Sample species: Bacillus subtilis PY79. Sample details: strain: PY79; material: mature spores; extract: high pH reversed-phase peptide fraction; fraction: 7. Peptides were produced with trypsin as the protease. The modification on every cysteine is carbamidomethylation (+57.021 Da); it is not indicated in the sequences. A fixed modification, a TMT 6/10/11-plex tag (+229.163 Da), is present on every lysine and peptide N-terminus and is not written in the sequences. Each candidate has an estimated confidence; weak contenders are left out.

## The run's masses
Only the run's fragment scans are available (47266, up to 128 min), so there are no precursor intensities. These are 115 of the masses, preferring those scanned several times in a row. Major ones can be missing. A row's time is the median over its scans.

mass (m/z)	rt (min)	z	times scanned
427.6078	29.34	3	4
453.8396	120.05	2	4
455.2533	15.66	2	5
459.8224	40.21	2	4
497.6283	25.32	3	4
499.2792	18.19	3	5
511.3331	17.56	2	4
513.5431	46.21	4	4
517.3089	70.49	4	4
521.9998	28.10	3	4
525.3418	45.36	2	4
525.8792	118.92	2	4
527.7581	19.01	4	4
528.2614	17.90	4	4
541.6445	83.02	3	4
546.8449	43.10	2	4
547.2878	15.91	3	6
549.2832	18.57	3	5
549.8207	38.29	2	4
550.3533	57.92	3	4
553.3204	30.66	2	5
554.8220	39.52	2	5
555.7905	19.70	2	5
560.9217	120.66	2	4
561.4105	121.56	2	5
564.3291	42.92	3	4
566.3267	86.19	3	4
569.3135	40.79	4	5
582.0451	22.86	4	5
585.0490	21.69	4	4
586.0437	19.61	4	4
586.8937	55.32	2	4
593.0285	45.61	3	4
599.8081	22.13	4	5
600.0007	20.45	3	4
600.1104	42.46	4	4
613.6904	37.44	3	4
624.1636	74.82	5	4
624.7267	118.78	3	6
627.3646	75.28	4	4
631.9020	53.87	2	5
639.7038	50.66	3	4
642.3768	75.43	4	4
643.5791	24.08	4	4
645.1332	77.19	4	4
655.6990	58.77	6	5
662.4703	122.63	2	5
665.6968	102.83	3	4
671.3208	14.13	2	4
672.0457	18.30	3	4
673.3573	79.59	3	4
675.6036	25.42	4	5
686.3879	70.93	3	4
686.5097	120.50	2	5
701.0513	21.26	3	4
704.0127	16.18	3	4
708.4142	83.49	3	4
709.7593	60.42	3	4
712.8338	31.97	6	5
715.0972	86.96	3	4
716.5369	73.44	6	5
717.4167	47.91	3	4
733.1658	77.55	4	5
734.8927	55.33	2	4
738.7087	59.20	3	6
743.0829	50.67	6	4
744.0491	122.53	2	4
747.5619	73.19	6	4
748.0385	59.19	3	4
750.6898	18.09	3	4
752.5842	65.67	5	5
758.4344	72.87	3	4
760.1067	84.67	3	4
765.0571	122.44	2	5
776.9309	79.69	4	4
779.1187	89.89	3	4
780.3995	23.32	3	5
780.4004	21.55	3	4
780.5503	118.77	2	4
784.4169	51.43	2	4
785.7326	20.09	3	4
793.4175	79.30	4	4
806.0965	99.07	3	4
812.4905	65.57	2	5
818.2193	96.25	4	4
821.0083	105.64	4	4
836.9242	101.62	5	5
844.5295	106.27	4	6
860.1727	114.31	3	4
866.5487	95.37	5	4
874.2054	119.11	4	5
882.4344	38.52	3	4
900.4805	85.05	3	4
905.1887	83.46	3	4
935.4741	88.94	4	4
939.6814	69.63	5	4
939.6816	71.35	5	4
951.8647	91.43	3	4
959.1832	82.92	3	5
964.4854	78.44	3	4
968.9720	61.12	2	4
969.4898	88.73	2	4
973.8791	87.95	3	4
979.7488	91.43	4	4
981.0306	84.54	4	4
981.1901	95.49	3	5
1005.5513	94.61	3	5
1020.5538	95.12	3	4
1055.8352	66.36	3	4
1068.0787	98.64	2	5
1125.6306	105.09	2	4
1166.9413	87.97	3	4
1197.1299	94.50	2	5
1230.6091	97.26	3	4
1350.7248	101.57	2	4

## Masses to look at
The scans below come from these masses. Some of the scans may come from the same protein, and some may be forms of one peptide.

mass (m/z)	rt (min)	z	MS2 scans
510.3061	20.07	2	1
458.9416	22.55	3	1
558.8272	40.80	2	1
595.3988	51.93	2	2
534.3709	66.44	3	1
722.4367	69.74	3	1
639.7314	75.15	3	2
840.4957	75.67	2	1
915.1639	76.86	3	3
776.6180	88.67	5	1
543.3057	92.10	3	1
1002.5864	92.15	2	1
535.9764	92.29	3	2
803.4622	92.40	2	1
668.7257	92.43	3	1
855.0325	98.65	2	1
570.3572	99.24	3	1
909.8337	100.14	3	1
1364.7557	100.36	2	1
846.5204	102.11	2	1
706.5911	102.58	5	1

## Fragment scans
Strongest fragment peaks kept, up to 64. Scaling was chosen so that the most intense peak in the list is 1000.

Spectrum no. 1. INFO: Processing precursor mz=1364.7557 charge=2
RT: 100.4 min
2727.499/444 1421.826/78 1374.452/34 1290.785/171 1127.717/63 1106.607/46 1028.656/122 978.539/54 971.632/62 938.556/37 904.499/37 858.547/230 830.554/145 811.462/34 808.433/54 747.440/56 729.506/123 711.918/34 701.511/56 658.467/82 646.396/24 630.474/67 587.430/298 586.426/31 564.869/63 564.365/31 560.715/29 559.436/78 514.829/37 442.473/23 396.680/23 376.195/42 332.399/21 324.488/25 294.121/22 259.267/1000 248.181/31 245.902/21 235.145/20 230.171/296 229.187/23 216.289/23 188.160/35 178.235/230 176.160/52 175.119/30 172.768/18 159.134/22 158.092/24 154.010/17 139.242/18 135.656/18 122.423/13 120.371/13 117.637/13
Labelled peaks: y1-NH3 = 158.092, y1 = 175.119, whole tag = 230.171, y4 = 376.195, a1 = 559.436, b1 = 587.430, a2 = 630.474, b2 = 658.467, a3 = 701.511, b3 = 729.506, y8 = 808.433, b11++ = 811.462, a4 = 830.554, b4 = 858.547, y9-NH3 = 904.499, b5 = 971.632, y10 = 978.539, b6 = 1028.656, y11 = 1106.607, b7 = 1127.717, b8 = 1290.785, b9 = 1421.826, p = 2727.499
Possible peptides:
#1 KAAELGVYMAEQGIGLVYGGSR selected as M+1 (almost certain)
From: LOG family protein YvdD (yvdD, O06986)

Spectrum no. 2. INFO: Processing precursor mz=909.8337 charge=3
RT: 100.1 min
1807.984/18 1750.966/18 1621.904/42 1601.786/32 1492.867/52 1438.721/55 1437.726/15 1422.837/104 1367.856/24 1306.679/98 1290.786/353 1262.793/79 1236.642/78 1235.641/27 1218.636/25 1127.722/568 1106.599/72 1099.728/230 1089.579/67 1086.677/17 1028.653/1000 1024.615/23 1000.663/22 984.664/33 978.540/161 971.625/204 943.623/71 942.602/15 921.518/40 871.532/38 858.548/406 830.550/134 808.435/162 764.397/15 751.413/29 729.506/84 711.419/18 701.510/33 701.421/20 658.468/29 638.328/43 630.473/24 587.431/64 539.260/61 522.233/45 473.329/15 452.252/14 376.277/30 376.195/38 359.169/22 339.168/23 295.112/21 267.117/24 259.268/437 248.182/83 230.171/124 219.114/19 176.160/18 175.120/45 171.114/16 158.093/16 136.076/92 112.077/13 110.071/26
Labelled peaks: imm Y = 136.076, y1-NH3 = 158.093, int LG = 171.114, y1 = 175.120, whole tag = 230.171, int YM-CO = 267.117, int YM = 295.112, y4-NH3 = 359.169, y4 = 376.195, y5-NH3 = 522.233, y5 = 539.260, b1 = 587.431, a2 = 630.473, y6 = 638.328, b2 = 658.468, a3 = 701.510, b9++ = 711.419, b3 = 729.506, y7 = 751.413, y8 = 808.435, a4 = 830.550, b4 = 858.548, y9 = 921.518, b5 = 971.625, y10 = 978.540, a6 = 1000.663, b6 = 1028.653, y11-NH3 = 1089.579, a7 = 1099.728, y11 = 1106.599, b7 = 1127.722, y12 = 1235.641, a8 = 1262.793, b8 = 1290.786, y13 = 1306.679, y14 = 1437.726, b10 = 1492.867, b11 = 1621.904
Possible peptides:
#1 KAAELGVYMAEQGIGLVYGGSR (almost certain)
From: LOG family protein YvdD (yvdD, O06986)

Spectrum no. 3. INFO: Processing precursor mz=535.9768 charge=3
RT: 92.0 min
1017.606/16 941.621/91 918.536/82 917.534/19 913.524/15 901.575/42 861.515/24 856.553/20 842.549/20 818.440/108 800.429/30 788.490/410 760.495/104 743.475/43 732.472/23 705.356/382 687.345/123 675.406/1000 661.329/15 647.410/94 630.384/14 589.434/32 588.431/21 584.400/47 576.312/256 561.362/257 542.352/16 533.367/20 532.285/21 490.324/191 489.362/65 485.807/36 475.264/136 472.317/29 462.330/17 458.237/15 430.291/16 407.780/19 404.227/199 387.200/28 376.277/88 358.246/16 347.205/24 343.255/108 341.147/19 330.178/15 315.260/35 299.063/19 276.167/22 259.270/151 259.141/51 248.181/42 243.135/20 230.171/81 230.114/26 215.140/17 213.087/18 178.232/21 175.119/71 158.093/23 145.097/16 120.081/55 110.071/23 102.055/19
Labelled peaks: imm E = 102.055, imm F = 120.081, y1-NH3 = 158.093, y1 = 175.119, int LE-CO = 215.140, int TAG = 230.114, whole tag = 230.171, int LE = 243.135, y2-NH3 = 259.141, y2 = 276.167, a1 = 315.260, y3-NH3 = 330.178, b1 = 343.255, y3 = 347.205, y4-NH3 = 387.200, y4 = 404.227, y5-NH3 = 458.237, a2 = 462.330, b2-H2O = 472.317, y5 = 475.264, b2 = 490.324, a3 = 533.367, b3 = 561.362, y6 = 576.312, a4 = 647.410, b4 = 675.406, y7-H2O = 687.345, y7 = 705.356, a5 = 760.495, b5 = 788.490, y8-H2O = 800.429, y8 = 818.440, b6 = 901.575
Possible peptides:
#1 LFANLLETAGATR (almost certain)
From: Ribose-phosphate pyrophosphokinase (prs, P14193)

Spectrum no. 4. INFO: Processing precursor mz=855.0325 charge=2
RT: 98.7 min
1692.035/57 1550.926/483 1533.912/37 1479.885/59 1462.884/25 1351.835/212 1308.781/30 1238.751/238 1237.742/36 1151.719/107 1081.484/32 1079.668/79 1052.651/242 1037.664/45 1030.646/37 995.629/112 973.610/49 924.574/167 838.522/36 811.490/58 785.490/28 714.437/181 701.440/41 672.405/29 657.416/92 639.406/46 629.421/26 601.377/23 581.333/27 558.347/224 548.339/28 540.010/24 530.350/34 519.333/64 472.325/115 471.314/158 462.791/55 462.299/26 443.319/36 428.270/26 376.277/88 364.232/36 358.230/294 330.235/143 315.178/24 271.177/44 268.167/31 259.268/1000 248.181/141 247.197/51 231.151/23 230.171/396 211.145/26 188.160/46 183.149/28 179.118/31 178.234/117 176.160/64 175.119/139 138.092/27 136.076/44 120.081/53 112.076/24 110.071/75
Labelled peaks: y1 = 175.119, int PL-CO = 183.149, int PL = 211.145, whole tag = 230.171, int GPL = 268.167, y2-NH3 = 271.177, a1 = 330.235, b1 = 358.230, a2 = 443.319, b2 = 471.314, y4 = 472.325, a3 = 530.350, b3 = 558.347, a4 = 629.421, b4-H2O = 639.406, b4 = 657.416, y6 = 672.405, b5 = 714.437, y7 = 785.490, b6 = 811.490, b7 = 924.574, y9 = 995.629, b8 = 1037.664, y10 = 1052.651, y11 = 1151.719, b10 = 1237.742, y12 = 1238.751, b11 = 1308.781, y13 = 1351.835
Possible peptides:
#1 QLSVGPLLAEAIIR (almost certain)
From: Ribose-phosphate pyrophosphokinase (prs, P14193)

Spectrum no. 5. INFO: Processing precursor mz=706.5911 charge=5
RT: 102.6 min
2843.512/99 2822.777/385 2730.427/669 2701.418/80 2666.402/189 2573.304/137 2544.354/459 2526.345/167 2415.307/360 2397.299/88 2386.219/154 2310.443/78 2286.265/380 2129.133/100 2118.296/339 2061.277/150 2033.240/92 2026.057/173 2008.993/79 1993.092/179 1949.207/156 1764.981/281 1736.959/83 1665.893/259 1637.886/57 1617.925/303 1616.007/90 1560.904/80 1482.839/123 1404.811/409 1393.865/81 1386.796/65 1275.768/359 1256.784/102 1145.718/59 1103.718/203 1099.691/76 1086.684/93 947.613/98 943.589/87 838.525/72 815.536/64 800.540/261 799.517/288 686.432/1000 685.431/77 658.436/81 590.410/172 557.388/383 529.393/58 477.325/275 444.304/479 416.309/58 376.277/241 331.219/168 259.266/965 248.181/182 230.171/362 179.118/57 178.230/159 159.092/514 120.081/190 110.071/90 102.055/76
Labelled peaks: imm E = 102.055, imm H = 110.071, imm F = 120.081, imm W = 159.092, whole tag = 230.171, b1 = 331.219, y1 = 376.277, a2 = 416.309, b2 = 444.304, y2 = 477.325, a3 = 529.393, b3 = 557.388, y3 = 590.410, a4 = 658.436, b4 = 686.432, b5 = 799.517, y5 = 800.540, y6 = 947.613, y7-NH3 = 1086.684, y7 = 1103.718, y9 = 1275.768, y10-H2O = 1386.796, y10 = 1404.811, y12 = 1560.904, y13 = 1617.925, a11 = 1637.886, b11 = 1665.893, p++ = 1764.981, y16 = 1993.092, b15 = 2026.057, y18 = 2286.265, y19-H2O = 2397.299, y19 = 2415.307, y20-H2O = 2526.345, y20 = 2544.354, y21 = 2730.427, y22 = 2843.512
Possible peptides:
#1 TLIELWEEHREVFGGVEGDRFPLLTK (almost certain)
From: Putative mannose-6-phosphate isomerase YvyI (yvyI, P39841)

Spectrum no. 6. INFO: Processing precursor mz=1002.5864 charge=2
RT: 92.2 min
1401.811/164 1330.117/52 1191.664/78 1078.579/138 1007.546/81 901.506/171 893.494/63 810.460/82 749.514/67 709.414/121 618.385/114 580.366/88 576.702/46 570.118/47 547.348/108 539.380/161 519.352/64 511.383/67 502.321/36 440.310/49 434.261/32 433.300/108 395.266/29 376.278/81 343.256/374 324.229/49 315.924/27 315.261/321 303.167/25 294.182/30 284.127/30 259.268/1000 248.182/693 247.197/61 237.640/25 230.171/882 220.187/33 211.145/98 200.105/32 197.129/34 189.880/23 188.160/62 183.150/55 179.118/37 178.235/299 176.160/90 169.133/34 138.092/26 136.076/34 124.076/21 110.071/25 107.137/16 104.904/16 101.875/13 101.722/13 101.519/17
Labelled peaks: whole tag = 230.171, int PVP = 294.182, a1 = 315.261, int PLL = 324.229, b1 = 343.256, y1 = 376.278, int PLLA = 395.266, y2 = 433.300, b2 = 440.310, a3 = 511.383, b3 = 539.380, y3 = 580.366, y4 = 709.414, b5 = 749.514, y5 = 810.460, y6-CH4SO = 893.494, y7-CH4SO = 1007.546, y8-CH4SO = 1078.579, y9-CH4SO = 1191.664, y11-CH4SO = 1401.811
Possible peptides:
#1 IPVPLLANM(ox)TEFGK (almost certain)
From: 2-methylisocitrate lyase (mmgF, P54528)

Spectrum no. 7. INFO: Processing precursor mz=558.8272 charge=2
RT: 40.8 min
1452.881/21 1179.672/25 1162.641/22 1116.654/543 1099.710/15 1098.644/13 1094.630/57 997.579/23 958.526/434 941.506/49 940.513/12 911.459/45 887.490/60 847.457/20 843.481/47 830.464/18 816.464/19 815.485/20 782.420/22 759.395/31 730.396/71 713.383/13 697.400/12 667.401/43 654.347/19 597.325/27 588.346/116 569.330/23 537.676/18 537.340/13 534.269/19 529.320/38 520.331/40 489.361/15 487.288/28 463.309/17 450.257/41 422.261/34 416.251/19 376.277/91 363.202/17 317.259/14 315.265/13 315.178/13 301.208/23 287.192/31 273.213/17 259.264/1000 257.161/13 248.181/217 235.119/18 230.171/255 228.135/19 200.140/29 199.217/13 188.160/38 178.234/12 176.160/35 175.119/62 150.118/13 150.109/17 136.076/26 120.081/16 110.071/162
Labelled peaks: y1 = 175.119, whole tag = 230.171, y2-NH3 = 257.161, a1 = 273.213, b1 = 301.208, b3 = 529.320, y6 = 588.346, b6 = 730.396, a7 = 815.485, y8 = 816.464, b7 = 843.481, p = 1116.654
Possible peptides:
#1 AIDGSGLVR (highly likely)
From: D-alanine--D-alanine ligase (ddl, P96612)

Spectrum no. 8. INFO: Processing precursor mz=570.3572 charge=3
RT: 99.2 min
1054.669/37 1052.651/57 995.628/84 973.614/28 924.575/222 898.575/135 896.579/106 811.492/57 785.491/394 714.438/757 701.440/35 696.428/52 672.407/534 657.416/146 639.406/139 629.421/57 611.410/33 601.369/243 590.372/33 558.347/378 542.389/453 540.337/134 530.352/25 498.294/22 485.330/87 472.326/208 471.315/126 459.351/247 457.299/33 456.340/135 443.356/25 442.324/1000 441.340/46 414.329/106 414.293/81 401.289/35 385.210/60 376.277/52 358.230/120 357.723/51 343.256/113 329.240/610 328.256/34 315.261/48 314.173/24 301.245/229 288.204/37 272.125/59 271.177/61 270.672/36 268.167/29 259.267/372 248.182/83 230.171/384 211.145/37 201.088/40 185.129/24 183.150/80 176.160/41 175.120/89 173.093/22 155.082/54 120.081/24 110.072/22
Same neutral mass as scan 4, at another charge. Recurring here: that scan's b6, b7, y1, y4, y6, y7, y9 and y10.
Labelled peaks: int GP = 155.082, int AE-CO = 173.093, y1 = 175.120, int PL-CO = 183.150, int LA = 185.129, int AE = 201.088, int PL = 211.145, whole tag = 230.171, int GPL = 268.167, y2-NH3 = 271.177, int AEA = 272.125, y2 = 288.204, int LAE = 314.173, b1 = 358.230, int LAEA = 385.210, y3 = 401.289, b2 = 471.315, y4 = 472.326, a3 = 530.352, b3-H2O = 540.337, b3 = 558.347, y5 = 601.369, a4 = 629.421, b4-H2O = 639.406, b4 = 657.416, y6 = 672.407, b5-H2O = 696.428, b5 = 714.438, y7 = 785.491, b6 = 811.492, a7 = 896.579, y8 = 898.575, b7 = 924.575, y9 = 995.628, y10 = 1052.651
Possible peptides:
#1 QLSVGPLLAEAIIR (almost certain)
From: Ribose-phosphate pyrophosphokinase (prs, P14193)

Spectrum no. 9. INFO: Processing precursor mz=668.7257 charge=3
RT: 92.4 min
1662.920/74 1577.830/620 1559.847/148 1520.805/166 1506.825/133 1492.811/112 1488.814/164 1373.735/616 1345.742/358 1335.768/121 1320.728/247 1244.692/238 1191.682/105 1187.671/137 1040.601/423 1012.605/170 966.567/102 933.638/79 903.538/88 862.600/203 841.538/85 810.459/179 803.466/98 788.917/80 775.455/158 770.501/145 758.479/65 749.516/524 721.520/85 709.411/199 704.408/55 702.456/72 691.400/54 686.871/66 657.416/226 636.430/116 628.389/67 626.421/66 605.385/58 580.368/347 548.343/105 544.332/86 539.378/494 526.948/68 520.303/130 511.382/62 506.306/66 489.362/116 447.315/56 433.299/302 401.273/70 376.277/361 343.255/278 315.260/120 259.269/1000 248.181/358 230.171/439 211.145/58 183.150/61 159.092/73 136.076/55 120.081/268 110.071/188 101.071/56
The same neutral mass as scan 6, in a different charge state and at about the same time. Recurring here: that scan's b1, b3, b5, y1, y2, y3, y4 and y5.
Labelled peaks: imm F = 120.081, whole tag = 230.171, a1 = 315.260, b1 = 343.255, y1 = 376.277, y2 = 433.299, a3 = 511.382, b3 = 539.378, y3 = 580.368, b4 = 636.430, y4-H2O = 691.400, y4 = 709.411, a5 = 721.520, b5 = 749.516, y5 = 810.459, b6 = 862.600, b7 = 933.638
Possible peptides:
#1 IPVPLLANM(ox)TEFGK (almost certain)
From: 2-methylisocitrate lyase (mmgF, P54528)

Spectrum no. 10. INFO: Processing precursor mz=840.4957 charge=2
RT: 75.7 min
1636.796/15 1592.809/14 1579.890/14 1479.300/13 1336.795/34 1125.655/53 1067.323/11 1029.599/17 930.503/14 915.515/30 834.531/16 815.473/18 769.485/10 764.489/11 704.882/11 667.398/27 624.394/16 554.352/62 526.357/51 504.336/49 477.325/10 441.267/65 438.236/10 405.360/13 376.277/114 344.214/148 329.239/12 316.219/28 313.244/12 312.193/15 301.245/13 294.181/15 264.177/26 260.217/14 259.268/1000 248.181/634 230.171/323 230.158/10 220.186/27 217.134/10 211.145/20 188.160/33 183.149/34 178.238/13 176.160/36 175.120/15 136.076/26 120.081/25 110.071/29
Labelled peaks: imm F = 120.081, imm Y = 136.076, whole tag = 230.171, int PIT-H2O = 294.181, int PIT = 312.193, a1 = 316.219, b1 = 344.214, y1 = 376.277, b2 = 441.267, y2 = 504.336, a3 = 526.357, b3 = 554.352, y3 = 667.398, b5 = 764.489, y5 = 915.515, y7 = 1125.655
Possible peptides:
#1 NPLPITFYQK selected as M+1 (highly likely)
From: Putative 3-methyladenine DNA glycosylase (yxlJ, P94378)

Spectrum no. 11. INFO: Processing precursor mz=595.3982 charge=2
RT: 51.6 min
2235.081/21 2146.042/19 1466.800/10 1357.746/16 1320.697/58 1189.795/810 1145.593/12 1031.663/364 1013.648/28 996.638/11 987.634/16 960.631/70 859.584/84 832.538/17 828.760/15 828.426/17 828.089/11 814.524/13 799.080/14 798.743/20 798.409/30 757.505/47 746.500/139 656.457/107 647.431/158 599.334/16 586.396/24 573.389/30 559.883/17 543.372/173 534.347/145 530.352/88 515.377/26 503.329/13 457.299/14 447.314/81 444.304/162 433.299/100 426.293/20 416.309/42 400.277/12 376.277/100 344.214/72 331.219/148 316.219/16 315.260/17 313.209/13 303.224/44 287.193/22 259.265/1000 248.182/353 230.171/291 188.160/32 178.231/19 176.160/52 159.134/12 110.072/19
Labelled peaks: whole tag = 230.171, a1 = 303.224, b1 = 331.219, y1 = 376.277, a2 = 416.309, b2-H2O = 426.293, y2 = 433.299, b2 = 444.304, a3 = 515.377, y3 = 534.347, b3 = 543.372, p-H2O++ = 586.396, y4 = 647.431, b4 = 656.457, y5 = 746.500, b5 = 757.505, b6 = 814.524, y6 = 859.584, p = 1189.795
Possible peptides:
#1 TIVLTGK (almost certain)
From: DNA ligase (ligA, O31498)

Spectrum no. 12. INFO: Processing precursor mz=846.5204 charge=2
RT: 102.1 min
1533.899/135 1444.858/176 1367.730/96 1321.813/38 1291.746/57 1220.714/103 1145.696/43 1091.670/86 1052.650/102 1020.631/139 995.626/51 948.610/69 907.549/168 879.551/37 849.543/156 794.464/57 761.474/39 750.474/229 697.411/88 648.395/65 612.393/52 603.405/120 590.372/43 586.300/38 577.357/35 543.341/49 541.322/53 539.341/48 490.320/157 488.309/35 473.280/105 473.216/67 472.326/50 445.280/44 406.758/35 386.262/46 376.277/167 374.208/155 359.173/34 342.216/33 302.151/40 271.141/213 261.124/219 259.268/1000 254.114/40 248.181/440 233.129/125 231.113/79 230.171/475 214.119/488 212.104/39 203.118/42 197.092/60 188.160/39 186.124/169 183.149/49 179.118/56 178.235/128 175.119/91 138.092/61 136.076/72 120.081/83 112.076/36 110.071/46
Labelled peaks: y1 = 175.119, whole tag = 230.171, y4 = 472.326, b3 = 541.322, b5 = 697.411, b6 = 794.464, a7 = 879.551, b7 = 907.549, y9 = 995.626, b8 = 1020.631, y10 = 1052.650, b9 = 1091.670, b10 = 1220.714, b11 = 1291.746
Possible peptides:
#1 Q(-nh3)LSVGPLLAEAIIR (about even)
From: Ribose-phosphate pyrophosphokinase (prs, P14193), if the peptide is right

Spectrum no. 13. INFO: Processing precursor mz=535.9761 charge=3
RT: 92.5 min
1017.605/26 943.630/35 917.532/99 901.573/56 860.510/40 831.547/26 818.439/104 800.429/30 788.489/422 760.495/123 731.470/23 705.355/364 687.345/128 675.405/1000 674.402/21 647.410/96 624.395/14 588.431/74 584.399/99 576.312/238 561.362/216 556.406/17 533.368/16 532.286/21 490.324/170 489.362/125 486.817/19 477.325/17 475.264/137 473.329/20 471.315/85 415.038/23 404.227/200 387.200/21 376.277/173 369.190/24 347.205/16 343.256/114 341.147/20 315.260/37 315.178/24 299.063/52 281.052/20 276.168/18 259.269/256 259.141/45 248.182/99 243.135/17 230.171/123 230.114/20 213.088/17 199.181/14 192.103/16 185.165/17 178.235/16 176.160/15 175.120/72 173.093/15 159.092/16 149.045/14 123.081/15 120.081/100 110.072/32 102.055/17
Same precursor as scan 3. The peaks in common include that scan's y1, y2, y3, y4, y5, y6, y7 and y8.
Labelled peaks: imm E = 102.055, imm F = 120.081, int TA = 173.093, y1 = 175.120, int TAG = 230.114, whole tag = 230.171, int LE = 243.135, y2-NH3 = 259.141, y2 = 276.168, a1 = 315.260, b1 = 343.256, y3 = 347.205, y4-NH3 = 387.200, y4 = 404.227, y5 = 475.264, b2 = 490.324, a3 = 533.368, b3 = 561.362, y6 = 576.312, a4 = 647.410, b4 = 675.405, y7-H2O = 687.345, y7 = 705.355, a5 = 760.495, b5 = 788.489, y8-H2O = 800.429, y8 = 818.439, b6 = 901.573
Possible peptides:
#1 LFANLLETAGATR (almost certain)
From: Ribose-phosphate pyrophosphokinase (prs, P14193)

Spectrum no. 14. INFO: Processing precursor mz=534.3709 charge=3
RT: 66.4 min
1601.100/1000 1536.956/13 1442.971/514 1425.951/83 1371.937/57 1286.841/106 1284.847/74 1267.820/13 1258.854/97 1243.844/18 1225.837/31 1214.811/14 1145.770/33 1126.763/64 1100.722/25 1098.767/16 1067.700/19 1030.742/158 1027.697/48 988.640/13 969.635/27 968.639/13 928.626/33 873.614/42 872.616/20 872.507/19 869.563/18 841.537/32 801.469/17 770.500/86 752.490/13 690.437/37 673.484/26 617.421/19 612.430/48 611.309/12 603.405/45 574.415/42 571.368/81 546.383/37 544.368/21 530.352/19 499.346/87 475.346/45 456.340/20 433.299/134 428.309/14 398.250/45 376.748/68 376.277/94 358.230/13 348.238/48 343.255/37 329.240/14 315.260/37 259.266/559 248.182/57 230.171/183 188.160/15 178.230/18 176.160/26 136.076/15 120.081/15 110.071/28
Labelled peaks: whole tag = 230.171, a1 = 315.260, b1 = 343.255, y1 = 376.277, b2 = 456.340, y2 = 475.346, b3 = 571.368, y3 = 574.415, y4 = 673.484, b4 = 928.626, b5 = 1027.697, y5 = 1030.742, a6 = 1098.767, b6 = 1126.763, y6 = 1145.770, b7 = 1225.837, y7 = 1258.854, p = 1601.100
Possible peptides:
#1 ILDKVVVK (almost certain)
From: DNA ligase (ligA, O31498)
Apparently also in the isolation window: VVAITGAASGLGK, 3+, precursor 534.67. Ions: b2 = 428.309, y2 = 433.299, b3 = 499.346, y3 = 546.383, y4 = 603.405, b4 = 612.430, y5 = 690.437, b6 = 770.500, b7 = 841.537

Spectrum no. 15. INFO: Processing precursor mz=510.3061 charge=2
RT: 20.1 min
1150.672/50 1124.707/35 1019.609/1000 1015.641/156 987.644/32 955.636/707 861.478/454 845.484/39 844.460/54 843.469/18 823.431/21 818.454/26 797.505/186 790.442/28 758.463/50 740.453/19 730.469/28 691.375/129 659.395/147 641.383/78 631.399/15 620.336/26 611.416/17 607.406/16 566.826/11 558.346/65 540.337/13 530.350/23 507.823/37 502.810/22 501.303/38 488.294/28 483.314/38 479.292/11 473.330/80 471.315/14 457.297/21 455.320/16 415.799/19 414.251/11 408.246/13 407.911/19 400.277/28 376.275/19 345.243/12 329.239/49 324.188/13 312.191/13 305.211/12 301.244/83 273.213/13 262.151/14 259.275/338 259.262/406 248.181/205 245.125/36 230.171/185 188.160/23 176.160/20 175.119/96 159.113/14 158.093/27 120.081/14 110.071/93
Labelled peaks: y1-NH3 = 158.093, y1 = 175.119, whole tag = 230.171, y2-NH3 = 245.125, y2 = 262.151, a1 = 301.244, b1 = 329.239, b2 = 400.277, b3 = 457.297, p-H2O++ = 501.303, a4 = 530.350, b4-H2O = 540.337, b4 = 558.346, y6 = 620.336, a5 = 631.399, b5-H2O = 641.383, b5 = 659.395, y7 = 691.375, a6 = 730.469, b6-H2O = 740.453, b6 = 758.463, p = 1019.609
Possible peptides:
#1 VAGTTVSR (almost certain)
From: DNA ligase (ligA, O31498)

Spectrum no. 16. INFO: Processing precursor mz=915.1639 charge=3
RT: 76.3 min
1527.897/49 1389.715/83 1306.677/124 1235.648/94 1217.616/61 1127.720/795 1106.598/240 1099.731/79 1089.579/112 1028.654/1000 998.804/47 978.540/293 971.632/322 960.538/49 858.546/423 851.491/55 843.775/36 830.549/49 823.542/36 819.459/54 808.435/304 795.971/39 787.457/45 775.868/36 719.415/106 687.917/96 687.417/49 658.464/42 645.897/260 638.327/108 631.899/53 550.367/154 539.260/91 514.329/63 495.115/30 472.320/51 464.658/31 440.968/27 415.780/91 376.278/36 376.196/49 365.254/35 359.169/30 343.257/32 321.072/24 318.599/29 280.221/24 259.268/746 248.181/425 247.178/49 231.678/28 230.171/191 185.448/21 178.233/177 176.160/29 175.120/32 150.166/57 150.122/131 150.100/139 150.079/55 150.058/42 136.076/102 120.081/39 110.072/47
Compared with scan 2, the neutral mass is about 15.99 Da heavier. The peaks in common include that scan's y4, y5, y6, y8, y10, y11, y12 and y13. Shifted by that mass, divided by the ion's charge: scan 2's b9++ to 719.415.
Labelled peaks: imm Y = 136.076, y1 = 175.120, whole tag = 230.171, y4-NH3 = 359.169, b3++ = 365.254, y4 = 376.196, y5 = 539.260, y6 = 638.327, b8++ = 645.897, b2 = 658.464, b9++ = 719.415, y8 = 808.435, b11++ = 819.459, a4 = 830.549, b4 = 858.546, y10-H2O = 960.538, b5 = 971.632, y10 = 978.540, b6 = 1028.654, y11-NH3 = 1089.579, a7 = 1099.731, y11 = 1106.598, b7 = 1127.720, y12 = 1235.648, y13 = 1306.677, y14-CH4SO = 1389.715
Possible peptides:
#1 KAAELGVYM(ox)AEQGIGLVYGGSR (almost certain)
From: LOG family protein YvdD (yvdD, O06986)

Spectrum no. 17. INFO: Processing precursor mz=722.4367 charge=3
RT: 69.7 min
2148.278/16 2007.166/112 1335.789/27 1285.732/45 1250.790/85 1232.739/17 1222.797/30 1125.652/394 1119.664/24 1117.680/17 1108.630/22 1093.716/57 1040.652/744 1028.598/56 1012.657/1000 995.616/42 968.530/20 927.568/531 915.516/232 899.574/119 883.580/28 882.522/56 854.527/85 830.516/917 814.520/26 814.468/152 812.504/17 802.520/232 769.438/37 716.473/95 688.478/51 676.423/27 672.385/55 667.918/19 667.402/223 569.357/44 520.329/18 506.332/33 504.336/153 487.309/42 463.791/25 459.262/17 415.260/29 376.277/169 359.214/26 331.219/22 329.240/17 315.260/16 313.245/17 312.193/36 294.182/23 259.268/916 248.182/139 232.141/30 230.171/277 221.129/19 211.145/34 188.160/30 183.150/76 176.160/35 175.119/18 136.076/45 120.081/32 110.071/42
Labelled peaks: imm F = 120.081, imm Y = 136.076, int PL-CO = 183.150, int PL = 211.145, whole tag = 230.171, int PIT-H2O = 294.182, int PIT = 312.193, a1 = 331.219, b1 = 359.214, y1 = 376.277, int PITF = 459.262, y2-NH3 = 487.309, y2 = 504.336, b6++ = 569.357, y3 = 667.402, b8++ = 676.423, a2 = 688.478, b2 = 716.473, a3 = 802.520, b3-H2O = 812.504, y4 = 814.468, b3 = 830.516, a4 = 899.574, y5 = 915.516, b4 = 927.568, a5 = 1012.657, y6 = 1028.598, b5 = 1040.652, y7-NH3 = 1108.630, y7 = 1125.652, a7 = 1222.797, b7 = 1250.790, y9 = 1335.789
Possible peptides:
#1 EKNPLPITFYQK (almost certain)
From: Putative 3-methyladenine DNA glycosylase (yxlJ, P94378)

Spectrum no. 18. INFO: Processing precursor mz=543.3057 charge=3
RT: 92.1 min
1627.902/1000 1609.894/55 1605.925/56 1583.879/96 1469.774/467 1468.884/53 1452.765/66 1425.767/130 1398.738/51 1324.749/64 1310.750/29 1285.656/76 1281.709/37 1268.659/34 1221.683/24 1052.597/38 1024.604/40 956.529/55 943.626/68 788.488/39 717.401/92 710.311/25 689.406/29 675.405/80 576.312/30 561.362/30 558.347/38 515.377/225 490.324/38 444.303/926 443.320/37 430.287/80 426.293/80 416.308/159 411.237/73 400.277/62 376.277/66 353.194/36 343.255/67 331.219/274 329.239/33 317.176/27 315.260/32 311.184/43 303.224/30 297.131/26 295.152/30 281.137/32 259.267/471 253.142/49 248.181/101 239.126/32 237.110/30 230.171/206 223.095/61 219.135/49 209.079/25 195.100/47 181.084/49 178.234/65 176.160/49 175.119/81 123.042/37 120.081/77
Labelled peaks: imm F = 120.081, y1 = 175.119, whole tag = 230.171, a1 = 315.260, b1 = 343.255, b2 = 490.324, b3 = 561.362, y6 = 576.312, b4 = 675.405, y7-NH3 = 710.311, b5 = 788.488, a7 = 1024.604, b7 = 1052.597, b10 = 1281.709, y12 = 1285.656, p = 1627.902
Possible peptides:
#1 LFANLLETAGATR with a sodium ion in place of a proton (+21.982 Da); the site is not settled (about even)
From: Ribose-phosphate pyrophosphokinase (prs, P14193), if the peptide is right

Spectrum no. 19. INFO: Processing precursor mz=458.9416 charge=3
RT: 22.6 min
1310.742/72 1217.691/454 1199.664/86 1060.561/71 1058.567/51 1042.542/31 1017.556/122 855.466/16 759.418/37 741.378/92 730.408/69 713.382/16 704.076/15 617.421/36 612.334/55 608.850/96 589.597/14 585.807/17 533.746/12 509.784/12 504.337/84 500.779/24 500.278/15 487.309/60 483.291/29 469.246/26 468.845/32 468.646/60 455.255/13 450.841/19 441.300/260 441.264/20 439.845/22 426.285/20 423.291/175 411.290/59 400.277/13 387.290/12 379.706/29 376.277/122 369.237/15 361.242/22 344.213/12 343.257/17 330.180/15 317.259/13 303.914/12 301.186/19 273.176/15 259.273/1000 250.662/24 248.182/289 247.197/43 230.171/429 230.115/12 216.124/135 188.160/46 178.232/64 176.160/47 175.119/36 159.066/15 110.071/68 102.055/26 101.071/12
Labelled peaks: imm Q = 101.071, imm E = 102.055, whole tag = 230.171, b2++ = 250.662, b1 = 344.213, y1 = 376.277, b4++ = 379.706, b2-NH3 = 483.291, y2-NH3 = 487.309, b6++ = 500.278, y2 = 504.337, b3-NH3 = 612.334, y3 = 617.421, b4-NH3 = 741.378
Possible peptides:
#1 NREELQK (highly likely)
From: D-alanine--D-alanine ligase (ddl, P96612)

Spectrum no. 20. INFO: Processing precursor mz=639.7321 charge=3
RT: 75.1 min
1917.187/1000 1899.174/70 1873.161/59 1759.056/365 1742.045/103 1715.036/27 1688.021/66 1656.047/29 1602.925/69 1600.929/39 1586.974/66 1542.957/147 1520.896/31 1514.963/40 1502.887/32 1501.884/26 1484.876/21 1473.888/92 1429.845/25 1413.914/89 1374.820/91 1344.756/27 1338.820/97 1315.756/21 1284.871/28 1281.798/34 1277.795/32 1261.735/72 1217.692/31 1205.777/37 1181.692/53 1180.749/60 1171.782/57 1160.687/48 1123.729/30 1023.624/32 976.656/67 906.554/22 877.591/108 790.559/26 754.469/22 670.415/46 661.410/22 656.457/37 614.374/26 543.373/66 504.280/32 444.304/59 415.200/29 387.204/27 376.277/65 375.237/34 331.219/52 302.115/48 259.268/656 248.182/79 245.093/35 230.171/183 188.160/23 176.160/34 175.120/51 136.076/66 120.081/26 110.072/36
Against scan 11, the neutral mass is about 727.39 Da heavier. Recurring here: scan 11's b1, b2, b3 and b4. Moved by the same mass: scan 11's y2 to 1160.687 (y8 here), y3 to 1261.735 (y9 here), y4 to 1374.820 (y10 here), y5 to 1473.888 (y11 here), y6 to 1586.974 (y12 here).
Labelled peaks: y1 = 175.120, whole tag = 230.171, b1 = 331.219, y3 = 375.237, b2 = 444.304, y4 = 504.280, b3 = 543.373, b4 = 656.457, y8 = 1160.687, b7 = 1171.782, y9 = 1261.735, b8 = 1284.871, y10 = 1374.820, b9 = 1413.914, y11 = 1473.888, a10 = 1514.963, b10 = 1542.957, y12 = 1586.974, b11 = 1656.047, p = 1917.187
Possible peptides:
#1 TIVLTGKLEELSR (almost certain)
From: DNA ligase (ligA, O31498)

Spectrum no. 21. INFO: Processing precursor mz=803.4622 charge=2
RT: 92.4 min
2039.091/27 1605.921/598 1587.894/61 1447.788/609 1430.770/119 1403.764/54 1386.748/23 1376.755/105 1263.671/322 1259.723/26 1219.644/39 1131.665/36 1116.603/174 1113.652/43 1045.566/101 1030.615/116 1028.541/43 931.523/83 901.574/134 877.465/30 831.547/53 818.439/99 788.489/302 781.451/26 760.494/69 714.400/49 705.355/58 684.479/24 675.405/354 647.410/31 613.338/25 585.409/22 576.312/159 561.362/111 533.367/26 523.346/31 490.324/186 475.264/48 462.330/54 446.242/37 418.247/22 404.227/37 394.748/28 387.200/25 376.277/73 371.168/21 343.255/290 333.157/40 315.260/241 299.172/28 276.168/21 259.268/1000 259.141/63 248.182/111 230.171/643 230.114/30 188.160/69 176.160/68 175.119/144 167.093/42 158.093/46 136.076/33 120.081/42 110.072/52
Same neutral mass as scan 3, in a different charge state and at about the same time. Shared peaks include that scan's b6, y1, y2, y4, y5, y6, y7 and y8.
Labelled peaks: imm F = 120.081, y1-NH3 = 158.093, y1 = 175.119, int TAG = 230.114, whole tag = 230.171, y2-NH3 = 259.141, y2 = 276.168, int ANL = 299.172, a1 = 315.260, int FAN = 333.157, b1 = 343.255, y4-NH3 = 387.200, y4 = 404.227, int FANL = 446.242, a2 = 462.330, y5 = 475.264, b2 = 490.324, a3 = 533.367, b3 = 561.362, y6 = 576.312, a4 = 647.410, b4 = 675.405, y7 = 705.355, a5 = 760.494, b5 = 788.489, y8 = 818.439, b6 = 901.574, y9 = 931.523, y10-NH3 = 1028.541, b7 = 1030.615, y10 = 1045.566, b8-H2O = 1113.652, y11 = 1116.603, b8 = 1131.665, b10 = 1259.723, y12 = 1263.671, p = 1605.921
Possible peptides:
#1 LFANLLETAGATR (almost certain)
From: Ribose-phosphate pyrophosphokinase (prs, P14193)

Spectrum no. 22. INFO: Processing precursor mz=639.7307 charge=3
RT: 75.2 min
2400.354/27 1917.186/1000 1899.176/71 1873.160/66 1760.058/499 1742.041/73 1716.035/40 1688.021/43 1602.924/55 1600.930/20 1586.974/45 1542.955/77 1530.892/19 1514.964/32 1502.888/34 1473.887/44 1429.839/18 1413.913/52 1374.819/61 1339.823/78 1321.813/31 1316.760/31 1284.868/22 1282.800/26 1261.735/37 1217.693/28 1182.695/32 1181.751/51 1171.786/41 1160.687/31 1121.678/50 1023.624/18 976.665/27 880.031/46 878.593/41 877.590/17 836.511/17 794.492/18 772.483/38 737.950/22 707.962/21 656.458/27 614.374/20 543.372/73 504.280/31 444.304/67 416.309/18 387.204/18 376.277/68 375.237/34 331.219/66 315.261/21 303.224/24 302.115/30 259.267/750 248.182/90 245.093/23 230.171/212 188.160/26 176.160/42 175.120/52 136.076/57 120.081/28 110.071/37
The same precursor as scan 20 and at about the same time. Recurring here: that scan's y1, y3, y4, y8, y9, y10, y11 and y12.
Labelled peaks: y1 = 175.120, whole tag = 230.171, a1 = 303.224, b1 = 331.219, y3 = 375.237, a2 = 416.309, b2 = 444.304, y4 = 504.280, b3 = 543.372, b4 = 656.458, y8 = 1160.687, b7 = 1171.786, y9 = 1261.735, b8 = 1284.868, y10 = 1374.819, b9 = 1413.913, y11 = 1473.887, a10 = 1514.964, b10 = 1542.955, y12 = 1586.974, p = 1917.186
Possible peptides:
#1 TIVLTGKLEELSR (almost certain)
From: DNA ligase (ligA, O31498)

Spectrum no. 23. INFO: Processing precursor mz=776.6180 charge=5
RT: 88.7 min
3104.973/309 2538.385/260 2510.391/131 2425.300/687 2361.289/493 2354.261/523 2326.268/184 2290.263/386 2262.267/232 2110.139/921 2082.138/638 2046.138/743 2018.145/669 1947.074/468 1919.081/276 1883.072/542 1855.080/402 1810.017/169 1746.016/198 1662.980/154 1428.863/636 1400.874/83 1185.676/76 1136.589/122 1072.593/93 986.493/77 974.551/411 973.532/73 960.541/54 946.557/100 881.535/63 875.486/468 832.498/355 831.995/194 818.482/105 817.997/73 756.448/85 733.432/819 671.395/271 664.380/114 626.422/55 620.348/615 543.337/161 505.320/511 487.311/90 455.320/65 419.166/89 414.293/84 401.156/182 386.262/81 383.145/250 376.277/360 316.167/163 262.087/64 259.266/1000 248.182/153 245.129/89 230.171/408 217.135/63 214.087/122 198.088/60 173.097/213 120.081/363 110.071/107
Labelled peaks: imm H = 110.071, imm F = 120.081, int PF-CO = 217.135, whole tag = 230.171, int PF = 245.129, int M(ox)N = 262.087, int PFA = 316.167, y1 = 376.277, b2 = 414.293, int PK = 455.320, y2-H2O = 487.311, y2 = 505.320, b3 = 543.337, y3 = 620.348, b4 = 671.395, y4 = 733.432, b11++ = 831.995, y5 = 832.498, b6 = 875.486, a7 = 946.557, int PKPHM(ox)H = 973.532, b7 = 974.551, a9 = 1400.874, b9 = 1428.863, b11 = 1662.980, b12-CH4SO = 1746.016, b12 = 1810.017, b13-CH4SO = 1883.072, a13 = 1919.081, b13 = 1947.074, b14-CH4SO = 2046.138, a14 = 2082.138, b14 = 2110.139, b16-CH4SO = 2290.263, a16 = 2326.268, b16 = 2354.261, b17-CH4SO = 2361.289, b17 = 2425.300, a18 = 2510.391, b18 = 2538.385
Possible peptides:
#1 ALEQFGVPKPHM(ox)HYPFAIFM(ox)NTVLDEK (almost certain)
From: Uncharacterized protein YcgI (ycgI, O31473)

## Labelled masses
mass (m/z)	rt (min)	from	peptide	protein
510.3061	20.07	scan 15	VAGTTVSR	ligA
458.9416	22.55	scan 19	NREELQK	ddl
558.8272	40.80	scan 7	AIDGSGLVR	ddl
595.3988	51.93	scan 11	TIVLTGK	ligA
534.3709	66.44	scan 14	ILDKVVVK	ligA
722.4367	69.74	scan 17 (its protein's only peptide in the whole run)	EKNPLPITFYQK	yxlJ (rests on one peptide)
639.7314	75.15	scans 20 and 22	TIVLTGKLEELSR	ligA
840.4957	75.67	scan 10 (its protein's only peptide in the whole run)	NPLPITFYQK selected as M+1	yxlJ (rests on one peptide)
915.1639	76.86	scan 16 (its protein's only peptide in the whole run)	KAAELGVYM(ox)AEQGIGLVYGGSR	yvdD (rests on one peptide)
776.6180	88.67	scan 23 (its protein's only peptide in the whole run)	ALEQFGVPKPHM(ox)HYPFAIFM(ox)NTVLDEK	ycgI (rests on one peptide)
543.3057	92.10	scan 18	LFANLLETAGATR and a sodium ion in place of a proton (+21.982 Da), position not fixed by the fragments (only a guess)	prs, if the peptide is right
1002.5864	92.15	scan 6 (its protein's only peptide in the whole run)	IPVPLLANM(ox)TEFGK	mmgF (rests on one peptide)
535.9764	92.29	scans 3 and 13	LFANLLETAGATR	prs
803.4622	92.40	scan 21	LFANLLETAGATR	prs
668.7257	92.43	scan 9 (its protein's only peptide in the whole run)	IPVPLLANM(ox)TEFGK	mmgF (rests on one peptide)
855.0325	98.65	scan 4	QLSVGPLLAEAIIR	prs
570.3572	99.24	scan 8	QLSVGPLLAEAIIR	prs
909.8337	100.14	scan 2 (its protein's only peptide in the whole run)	KAAELGVYMAEQGIGLVYGGSR	yvdD (rests on one peptide)
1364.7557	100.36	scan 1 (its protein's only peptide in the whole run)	KAAELGVYMAEQGIGLVYGGSR selected as M+1	yvdD (rests on one peptide)
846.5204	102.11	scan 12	Q(-nh3)LSVGPLLAEAIIR (only a guess)	prs, if the peptide is right
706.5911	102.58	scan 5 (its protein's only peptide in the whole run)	TLIELWEEHREVFGGVEGDRFPLLTK	yvyI (rests on one peptide)

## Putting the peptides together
- Scans 3, 4, 8, 13 and 21: 2 peptides of Ribose-phosphate pyrophosphokinase (prs, P14193). These scans cover residues 117-129 and 292-305 of its 317 residues. Scans 12 and 18 may belong here too.
- Scans 7 and 19: 2 peptides of D-alanine--D-alanine ligase (ddl, P96612). These scans cover residues 191-197 and 282-290 of its 354 residues.
- Scans 10 and 17: 2 peptides of Putative 3-methyladenine DNA glycosylase (yxlJ, P94378). These scans cover residues 4-15 of its 196 residues.
- Scans 11, 14, 15, 20 and 22: 4 peptides of DNA ligase (ligA, O31498). These scans cover residues 344-351, 367-374 and 599-611 of its 668 residues.